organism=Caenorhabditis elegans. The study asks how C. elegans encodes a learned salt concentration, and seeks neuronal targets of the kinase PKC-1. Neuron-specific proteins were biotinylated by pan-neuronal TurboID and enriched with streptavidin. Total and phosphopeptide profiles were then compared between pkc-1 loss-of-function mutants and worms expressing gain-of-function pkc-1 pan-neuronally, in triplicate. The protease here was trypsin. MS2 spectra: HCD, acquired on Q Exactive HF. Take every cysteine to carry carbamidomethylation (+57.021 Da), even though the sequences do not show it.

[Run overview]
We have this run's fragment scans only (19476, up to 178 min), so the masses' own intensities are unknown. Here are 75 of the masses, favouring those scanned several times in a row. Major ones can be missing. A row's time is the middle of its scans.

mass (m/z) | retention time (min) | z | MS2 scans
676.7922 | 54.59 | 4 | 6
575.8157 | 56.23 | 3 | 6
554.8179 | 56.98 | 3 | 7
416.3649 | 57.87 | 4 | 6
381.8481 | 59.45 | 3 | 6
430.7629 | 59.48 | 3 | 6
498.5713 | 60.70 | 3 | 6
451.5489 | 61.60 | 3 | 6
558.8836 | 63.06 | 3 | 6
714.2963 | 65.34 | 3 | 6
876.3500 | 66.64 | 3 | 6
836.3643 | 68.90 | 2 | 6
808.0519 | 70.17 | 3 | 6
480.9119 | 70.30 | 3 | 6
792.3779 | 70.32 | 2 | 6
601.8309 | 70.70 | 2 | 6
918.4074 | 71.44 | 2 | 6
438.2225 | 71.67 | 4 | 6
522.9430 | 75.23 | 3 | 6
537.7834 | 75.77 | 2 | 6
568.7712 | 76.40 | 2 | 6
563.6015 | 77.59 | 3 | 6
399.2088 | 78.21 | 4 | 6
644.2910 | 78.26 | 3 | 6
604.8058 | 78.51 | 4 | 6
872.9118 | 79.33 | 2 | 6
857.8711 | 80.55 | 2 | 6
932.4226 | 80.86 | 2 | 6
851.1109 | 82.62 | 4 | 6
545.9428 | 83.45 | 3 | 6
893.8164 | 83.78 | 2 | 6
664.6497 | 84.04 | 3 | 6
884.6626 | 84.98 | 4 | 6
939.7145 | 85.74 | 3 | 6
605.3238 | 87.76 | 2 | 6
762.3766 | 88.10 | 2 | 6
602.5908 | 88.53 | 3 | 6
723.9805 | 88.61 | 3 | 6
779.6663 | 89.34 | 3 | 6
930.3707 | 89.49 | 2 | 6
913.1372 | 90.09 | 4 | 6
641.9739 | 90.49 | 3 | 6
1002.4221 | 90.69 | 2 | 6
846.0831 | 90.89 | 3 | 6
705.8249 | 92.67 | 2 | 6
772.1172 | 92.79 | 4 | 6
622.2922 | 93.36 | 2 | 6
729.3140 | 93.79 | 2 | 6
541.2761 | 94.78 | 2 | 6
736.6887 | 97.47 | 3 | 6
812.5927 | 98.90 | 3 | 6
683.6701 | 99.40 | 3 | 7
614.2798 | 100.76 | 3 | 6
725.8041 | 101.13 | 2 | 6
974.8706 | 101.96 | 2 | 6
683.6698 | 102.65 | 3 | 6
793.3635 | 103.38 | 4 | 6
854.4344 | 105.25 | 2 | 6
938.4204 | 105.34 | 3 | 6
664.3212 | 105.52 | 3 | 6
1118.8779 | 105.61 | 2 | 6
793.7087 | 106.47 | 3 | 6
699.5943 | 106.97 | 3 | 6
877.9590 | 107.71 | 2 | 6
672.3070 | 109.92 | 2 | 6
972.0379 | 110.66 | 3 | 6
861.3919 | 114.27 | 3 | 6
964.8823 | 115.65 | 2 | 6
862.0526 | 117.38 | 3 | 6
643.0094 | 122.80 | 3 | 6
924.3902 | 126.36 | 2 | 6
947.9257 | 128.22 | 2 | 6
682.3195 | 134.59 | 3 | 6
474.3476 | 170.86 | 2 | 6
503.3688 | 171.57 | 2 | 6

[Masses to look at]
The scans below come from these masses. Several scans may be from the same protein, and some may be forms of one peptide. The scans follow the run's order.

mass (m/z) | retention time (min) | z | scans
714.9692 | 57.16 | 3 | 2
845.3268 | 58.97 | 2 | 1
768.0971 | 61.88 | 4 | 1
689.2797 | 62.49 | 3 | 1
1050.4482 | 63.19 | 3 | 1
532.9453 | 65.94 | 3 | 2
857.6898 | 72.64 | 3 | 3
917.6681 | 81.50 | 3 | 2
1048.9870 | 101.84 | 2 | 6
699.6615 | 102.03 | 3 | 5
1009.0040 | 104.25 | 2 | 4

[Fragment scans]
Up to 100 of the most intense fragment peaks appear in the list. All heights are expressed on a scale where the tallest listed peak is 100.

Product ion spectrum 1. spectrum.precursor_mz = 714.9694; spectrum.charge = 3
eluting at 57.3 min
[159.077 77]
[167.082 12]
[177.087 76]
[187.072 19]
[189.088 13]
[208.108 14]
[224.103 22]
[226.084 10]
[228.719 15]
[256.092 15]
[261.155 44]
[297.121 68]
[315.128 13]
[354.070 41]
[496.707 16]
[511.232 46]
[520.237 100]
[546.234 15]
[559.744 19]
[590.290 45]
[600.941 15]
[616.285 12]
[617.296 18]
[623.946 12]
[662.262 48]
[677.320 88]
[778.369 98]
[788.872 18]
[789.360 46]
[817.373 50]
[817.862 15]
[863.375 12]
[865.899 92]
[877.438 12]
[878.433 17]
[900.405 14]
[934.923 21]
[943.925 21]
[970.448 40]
Proposed peptides:
#1 ASSS[+79.9663]PGPSRDDEVTSSQNNK (confidence 90%)
#2 ASS[+79.9663]SPGPSRDDEVTSSQNNK (confidence 10%)
Fragment matches under the best match:
159.077 → b2
189.088 → int. TS
261.155 → y2
315.128 → b4-98
590.290 → y5
677.320 → y6
778.369 → y7
817.373 → y15^2
865.899 → y16^2
877.438 → y8
900.405 → y17-98^2
943.925 → y18-98^2

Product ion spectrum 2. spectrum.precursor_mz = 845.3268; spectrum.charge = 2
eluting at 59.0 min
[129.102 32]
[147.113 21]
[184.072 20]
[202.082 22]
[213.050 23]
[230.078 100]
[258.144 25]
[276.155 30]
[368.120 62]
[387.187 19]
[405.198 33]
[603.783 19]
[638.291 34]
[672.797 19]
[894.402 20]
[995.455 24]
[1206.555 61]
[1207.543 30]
Proposed peptides:
#1 NDSS[+79.9663]PNTDTSSVEEK (confidence 90%)
#2 NDS[+79.9663]SPNTDTSSVEEK (confidence 10%)
Fragment matches under the best match:
129.102 → y1-18
147.113 → y1
202.082 → a2
213.050 → b2-17
230.078 → b2
258.144 → y2-18
276.155 → y2
387.187 → y3-18
405.198 → y3
603.783 → y11^2
638.291 → y12-98^2
894.402 → y8
995.455 → y9
1206.555 → y11

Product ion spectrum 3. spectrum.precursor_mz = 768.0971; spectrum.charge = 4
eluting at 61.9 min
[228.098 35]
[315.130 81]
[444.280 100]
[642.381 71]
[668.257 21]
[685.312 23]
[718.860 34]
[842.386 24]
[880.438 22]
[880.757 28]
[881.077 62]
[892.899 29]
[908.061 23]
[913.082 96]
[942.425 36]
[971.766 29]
Proposed peptides:
#1 ASSSPGPSRDDEVTSSQNNKESS[+79.9663]PTPTVK (confidence 40%)
#2 ASSSPGPSRDDEVTSSQNNKES[+79.9663]SPTPTVK (confidence 10%)
Fragment matches under the best match:
228.098 → b3-18
315.130 → b4-18
444.280 → y4
642.381 → y6
842.386 → y15^2
892.899 → y16^2
913.082 → y25^3
942.425 → b10

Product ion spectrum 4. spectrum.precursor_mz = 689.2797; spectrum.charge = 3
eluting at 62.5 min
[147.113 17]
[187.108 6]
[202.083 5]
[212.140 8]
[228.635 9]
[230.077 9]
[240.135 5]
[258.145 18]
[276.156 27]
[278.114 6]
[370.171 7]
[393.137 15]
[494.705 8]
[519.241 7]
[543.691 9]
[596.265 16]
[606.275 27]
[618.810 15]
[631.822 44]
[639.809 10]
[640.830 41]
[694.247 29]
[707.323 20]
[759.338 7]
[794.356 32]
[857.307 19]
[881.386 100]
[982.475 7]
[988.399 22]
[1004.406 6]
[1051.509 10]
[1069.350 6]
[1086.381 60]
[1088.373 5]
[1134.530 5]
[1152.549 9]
Proposed peptides:
#1 KGDS[+79.9663]PEYNDVSSTSNEEK (confidence 99%)
Fragment matches:
147.113 → y1
187.108 → int. VS
202.083 → int. SN
230.077 → int. ND
258.145 → y2-18
276.156 → y2
278.114 → int. YN
370.171 → b4-98
494.705 → b9-98^2
519.241 → y4
543.691 → b9^2
596.265 → b6-98
606.275 → y5
694.247 → b6
707.323 → y6
759.338 → b7-98
794.356 → y7
857.307 → b7
881.386 → y8
988.399 → b9-98
1069.350 → b9-17
1086.381 → b9

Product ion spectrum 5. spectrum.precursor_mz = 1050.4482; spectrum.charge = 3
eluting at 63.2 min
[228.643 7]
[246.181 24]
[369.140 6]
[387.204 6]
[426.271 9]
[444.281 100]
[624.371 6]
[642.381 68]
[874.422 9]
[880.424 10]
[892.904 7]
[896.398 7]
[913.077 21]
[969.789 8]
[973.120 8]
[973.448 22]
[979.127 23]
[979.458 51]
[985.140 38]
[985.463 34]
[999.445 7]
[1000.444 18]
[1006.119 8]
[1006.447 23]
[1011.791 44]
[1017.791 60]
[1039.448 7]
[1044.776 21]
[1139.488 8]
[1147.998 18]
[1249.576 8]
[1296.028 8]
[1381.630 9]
Proposed peptides:
#1 ASSS[+79.9663]PGPSRDDEVTSSQNNKESS[+79.9663]PTPTVK (confidence 45%)
#2 AS[+79.9663]SSPGPSRDDEVTSSQNNKESS[+79.9663]PTPTVK (confidence 10%)
#3 ASS[+79.9663]SPGPSRDDEVTSSQNNKESS[+79.9663]PTPTVK (confidence 10%)
#4 ASSSPGPS[+79.9663]RDDEVTSSQNNKESS[+79.9663]PTPTVK (confidence 5%)
Fragment matches under the best match:
246.181 → y2
426.271 → y4-18
444.281 → y4
624.371 → y6-18
642.381 → y6
892.904 → y16^2
1017.791 → precursor-98^3
1039.448 → b11-98
1044.776 → precursor-17^3
1249.576 → y11-18
1381.630 → y12

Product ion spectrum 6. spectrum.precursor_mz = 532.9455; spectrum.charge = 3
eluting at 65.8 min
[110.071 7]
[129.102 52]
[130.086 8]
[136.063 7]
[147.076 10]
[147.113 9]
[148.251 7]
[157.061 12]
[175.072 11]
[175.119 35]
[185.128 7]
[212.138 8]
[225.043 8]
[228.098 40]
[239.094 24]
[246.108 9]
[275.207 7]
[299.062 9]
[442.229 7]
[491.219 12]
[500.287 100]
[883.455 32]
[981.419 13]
Proposed peptides: unidentified

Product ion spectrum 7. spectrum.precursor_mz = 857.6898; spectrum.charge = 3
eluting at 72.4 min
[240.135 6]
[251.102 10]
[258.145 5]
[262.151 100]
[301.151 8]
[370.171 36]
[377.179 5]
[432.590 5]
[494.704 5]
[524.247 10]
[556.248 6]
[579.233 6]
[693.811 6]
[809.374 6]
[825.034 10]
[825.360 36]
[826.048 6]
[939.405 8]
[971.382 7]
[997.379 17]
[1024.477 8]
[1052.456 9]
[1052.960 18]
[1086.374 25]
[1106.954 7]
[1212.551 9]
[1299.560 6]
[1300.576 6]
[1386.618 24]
Relative to scan 4, this peptide measures about 505.23 Da heavier. The peaks in common include scan 4's b9. Shifted by that mass: that scan's y4 to 1024.477 (y8 here), y6 to 1212.551 (y10 here), y7 to 1299.560 (y11 here), y8 to 1386.618 (y12 here).
Proposed peptides:
#1 KGDS[+79.9663]PEYNDVSSTSNEEKFDSR (confidence 99%)
Fragment matches:
240.135 → int. EK-18
258.145 → int. EK
262.151 → y2
301.151 → b3
370.171 → b4-98
377.179 → y3
494.704 → b9-98^2
524.247 → y4
556.248 → y9^2
693.811 → y12^2
825.034 → precursor-98^3
939.405 → y16^2
1024.477 → y8
1052.456 → y18^2
1052.960 → y18^2+i
1086.374 → b9
1212.551 → y10
1299.560 → y11
1386.618 → y12

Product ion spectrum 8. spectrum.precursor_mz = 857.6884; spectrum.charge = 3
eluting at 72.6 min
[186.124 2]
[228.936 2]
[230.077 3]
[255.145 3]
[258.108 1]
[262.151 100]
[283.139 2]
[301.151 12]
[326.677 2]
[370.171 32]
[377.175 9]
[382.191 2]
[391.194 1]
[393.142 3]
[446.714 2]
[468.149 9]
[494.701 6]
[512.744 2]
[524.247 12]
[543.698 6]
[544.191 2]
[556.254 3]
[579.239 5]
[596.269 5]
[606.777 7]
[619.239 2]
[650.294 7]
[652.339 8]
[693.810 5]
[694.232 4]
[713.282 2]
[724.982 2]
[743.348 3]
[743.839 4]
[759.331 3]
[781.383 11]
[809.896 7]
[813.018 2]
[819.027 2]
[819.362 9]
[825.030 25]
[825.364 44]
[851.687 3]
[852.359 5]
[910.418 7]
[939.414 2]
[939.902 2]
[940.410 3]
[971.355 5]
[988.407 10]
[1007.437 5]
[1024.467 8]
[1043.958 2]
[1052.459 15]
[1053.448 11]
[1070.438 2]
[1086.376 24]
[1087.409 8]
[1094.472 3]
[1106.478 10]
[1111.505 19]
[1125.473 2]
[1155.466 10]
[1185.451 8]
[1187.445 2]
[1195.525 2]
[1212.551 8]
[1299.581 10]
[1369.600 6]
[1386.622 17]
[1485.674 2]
Same precursor as scan 7 and at about the same time. Shared peaks include scan 7's y8, y9^2, y10, y11, y12, y12^2, y16^2 and y18^2.
Proposed peptides:
#1 KGDS[+79.9663]PEYNDVSSTSNEEKFDSR (confidence 99%)
Fragment matches:
186.124 → b2
230.077 → int. ND
262.151 → y2
283.139 → b3-18
301.151 → b3
326.677 → y5^2
370.171 → b4-98
377.175 → y3
382.191 → y6-18^2
391.194 → y6^2
393.142 → int. YND
446.714 → y7-18^2
468.149 → b4
494.701 → b9-98^2
512.744 → y8^2
524.247 → y4
543.698 → b9^2
556.254 → y9^2
596.269 → b6-98
606.777 → y10^2
619.239 → int. PEYND
650.294 → y11^2
652.339 → y5
693.810 → y12^2
694.232 → b6
743.348 → y13^2
759.331 → b7-98
781.383 → y6
825.030 → precursor-98^3
825.364 → precursor-98^3+i
851.687 → precursor-18^3
910.418 → y7
939.414 → y16^2
971.355 → b8
988.407 → b9-98
1007.437 → y8-17
1024.467 → y8
1043.958 → y18-17^2
1052.459 → y18^2
1086.376 → b9
1094.472 → y9-17
1106.478 → b20-98^2
1111.505 → y9
1155.466 → b20^2
1185.451 → b10
1195.525 → y10-17
1212.551 → y10
1299.581 → y11
1369.600 → y12-17
1386.622 → y12
1485.674 → y13

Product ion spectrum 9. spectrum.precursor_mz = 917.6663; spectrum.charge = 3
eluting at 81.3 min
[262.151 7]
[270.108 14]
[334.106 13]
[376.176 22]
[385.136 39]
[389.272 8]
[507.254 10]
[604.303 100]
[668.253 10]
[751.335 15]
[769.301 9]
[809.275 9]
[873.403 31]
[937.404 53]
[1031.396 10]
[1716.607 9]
Proposed peptides:
#1 DPGDPDATFDDGDDS[+79.9663]DVGEM[+15.9949]PSSASR (confidence 90%)
Fragment matches:
262.151 → y2
270.108 → b3
334.106 → int. GEM[+15.9949]
376.176 → y7^2
385.136 → b4
507.254 → y5
604.303 → y6
668.253 → b7
751.335 → y7
769.301 → b8
873.403 → y9-64
937.404 → y9
1031.396 → b10
1716.607 → b17-98

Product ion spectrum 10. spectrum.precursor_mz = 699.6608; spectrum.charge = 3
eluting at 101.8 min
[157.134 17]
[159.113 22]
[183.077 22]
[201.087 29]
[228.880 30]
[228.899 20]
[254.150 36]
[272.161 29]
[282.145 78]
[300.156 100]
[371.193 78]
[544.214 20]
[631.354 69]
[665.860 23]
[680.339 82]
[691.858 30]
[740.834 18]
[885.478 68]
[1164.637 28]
Proposed peptides:
#1 [+42.0106]-ASVAISS[+79.9663]PPLS[+79.9663]PLGNNKDK (confidence 75%)
#2 [+42.0106]-ASVAIS[+79.9663]SPPLS[+79.9663]PLGNNKDK (confidence 10%)
Fragment matches under the best match:
183.077 → b2-18
201.087 → b2
272.161 → a3
282.145 → b3-18
300.156 → b3
371.193 → b4
631.354 → y12-98^2
680.339 → y12^2
885.478 → y8
1164.637 → y11-98

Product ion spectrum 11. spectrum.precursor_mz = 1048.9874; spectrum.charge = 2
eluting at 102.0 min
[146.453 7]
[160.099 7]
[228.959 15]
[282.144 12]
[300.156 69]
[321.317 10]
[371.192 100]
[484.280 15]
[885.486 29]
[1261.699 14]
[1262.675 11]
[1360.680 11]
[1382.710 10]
Proposed peptides:
#1 [+42.0106]-ASVAISS[+79.9663]PPLS[+79.9663]PLGNNKDK (confidence 65%)
#2 [+42.0106]-ASVAIS[+79.9663]SPPLS[+79.9663]PLGNNKDK (confidence 20%)
Fragment matches under the best match:
282.144 → b3-18
300.156 → b3
371.192 → b4
484.280 → b5
885.486 → y8
1261.699 → y12-98

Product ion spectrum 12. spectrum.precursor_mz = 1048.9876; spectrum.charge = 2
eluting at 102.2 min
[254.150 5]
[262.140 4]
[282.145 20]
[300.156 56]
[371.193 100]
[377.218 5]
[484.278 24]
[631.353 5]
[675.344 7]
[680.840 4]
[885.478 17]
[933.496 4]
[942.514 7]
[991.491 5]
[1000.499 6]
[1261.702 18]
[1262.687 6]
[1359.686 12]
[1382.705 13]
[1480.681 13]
Proposed peptides:
#1 [+42.0106]-ASVAISS[+79.9663]PPLS[+79.9663]PLGNNKDK (confidence 75%)
#2 [+42.0106]-ASVAIS[+79.9663]SPPLS[+79.9663]PLGNNKDK (confidence 10%)
Fragment matches under the best match:
262.140 → y2
282.145 → b3-18
300.156 → b3
371.193 → b4
484.278 → b5
631.353 → y12-98^2
675.344 → y6
885.478 → y8
1261.702 → y12-98

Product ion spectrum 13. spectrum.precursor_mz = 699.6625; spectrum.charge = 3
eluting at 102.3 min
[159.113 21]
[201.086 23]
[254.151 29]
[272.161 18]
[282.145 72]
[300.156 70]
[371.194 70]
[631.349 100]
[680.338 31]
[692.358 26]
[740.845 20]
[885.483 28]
Proposed peptides:
#1 [+42.0106]-ASVAISS[+79.9663]PPLS[+79.9663]PLGNNKDK (confidence 80%)
#2 [+42.0106]-ASVAIS[+79.9663]SPPLS[+79.9663]PLGNNKDK (confidence 10%)
Fragment matches under the best match:
201.086 → b2
272.161 → a3
282.145 → b3-18
300.156 → b3
371.194 → b4
631.349 → y12-98^2
680.338 → y12^2
885.483 → y8

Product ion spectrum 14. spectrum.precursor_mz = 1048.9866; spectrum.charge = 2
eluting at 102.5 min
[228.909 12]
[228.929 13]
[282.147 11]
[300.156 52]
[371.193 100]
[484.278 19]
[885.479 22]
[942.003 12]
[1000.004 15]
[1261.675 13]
Proposed peptides:
#1 [+42.0106]-ASVAISS[+79.9663]PPLS[+79.9663]PLGNNKDK (confidence 65%)
#2 [+42.0106]-ASVAIS[+79.9663]SPPLS[+79.9663]PLGNNKDK (confidence 20%)
Fragment matches under the best match:
282.147 → b3-18
300.156 → b3
371.193 → b4
484.278 → b5
885.479 → y8
1000.004 → precursor-98^2
1261.675 → y12-98

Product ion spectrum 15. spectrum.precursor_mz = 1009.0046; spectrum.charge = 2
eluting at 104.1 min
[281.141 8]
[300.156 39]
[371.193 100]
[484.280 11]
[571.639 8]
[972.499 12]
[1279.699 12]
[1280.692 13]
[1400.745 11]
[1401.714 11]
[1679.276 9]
Proposed peptides:
#1 [+42.0106]-ASVAISS[+79.9663]PPLSPLGNNKDK (confidence 60%)
#2 [+42.0106]-ASVAIS[+79.9663]SPPLSPLGNNKDK (confidence 25%)
Fragment matches under the best match:
300.156 → b3
371.193 → b4
484.280 → b5
972.499 → y9
1279.699 → y12
1280.692 → y12+i

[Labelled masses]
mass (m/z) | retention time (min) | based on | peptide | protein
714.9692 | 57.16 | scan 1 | ASSS[+79.9663]PGPSRDDEVTSSQNNK (site uncertain) | smk-1
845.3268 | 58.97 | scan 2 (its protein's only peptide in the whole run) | NDSS[+79.9663]PNTDTSSVEEK (site uncertain) | sem-4 (rests on one peptide)
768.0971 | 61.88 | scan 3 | ASSSPGPSRDDEVTSSQNNKESS[+79.9663]PTPTVK (only a guess) | smk-1, if the peptide is right
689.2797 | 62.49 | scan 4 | KGDS[+79.9663]PEYNDVSSTSNEEK | smk-1
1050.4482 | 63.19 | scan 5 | ASSS[+79.9663]PGPSRDDEVTSSQNNKESS[+79.9663]PTPTVK (only a guess) | smk-1, if the peptide is right
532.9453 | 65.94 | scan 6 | unassigned | -
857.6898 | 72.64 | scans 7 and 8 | KGDS[+79.9663]PEYNDVSSTSNEEKFDSR | smk-1
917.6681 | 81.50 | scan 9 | DPGDPDATFDDGDDS[+79.9663]DVGEM[+15.9949]PSSASR | smk-1
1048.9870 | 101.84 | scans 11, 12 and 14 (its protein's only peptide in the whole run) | [+42.0106]-ASVAISS[+79.9663]PPLS[+79.9663]PLGNNKDK (site uncertain) | Uncharacterized protein (F5GUH2) (rests on one peptide)
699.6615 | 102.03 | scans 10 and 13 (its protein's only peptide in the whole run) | [+42.0106]-ASVAISS[+79.9663]PPLS[+79.9663]PLGNNKDK (site uncertain) | Uncharacterized protein (F5GUH2) (rests on one peptide)
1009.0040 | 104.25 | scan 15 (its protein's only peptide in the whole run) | [+42.0106]-ASVAISS[+79.9663]PPLSPLGNNKDK (site uncertain) | Uncharacterized protein (F5GUH2) (rests on one peptide)

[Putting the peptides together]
- Scans 1, 4, 7, 8 and 9: 4 peptides of Serine/threonine-protein phosphatase 4 regulatory subunit 3-like central domain-containing protein (smk-1, H2KYN6). These scans cover residues 279-304, 943-962 and 1011-1032 of its 1085 residues. Scans 3 and 5 may belong here too.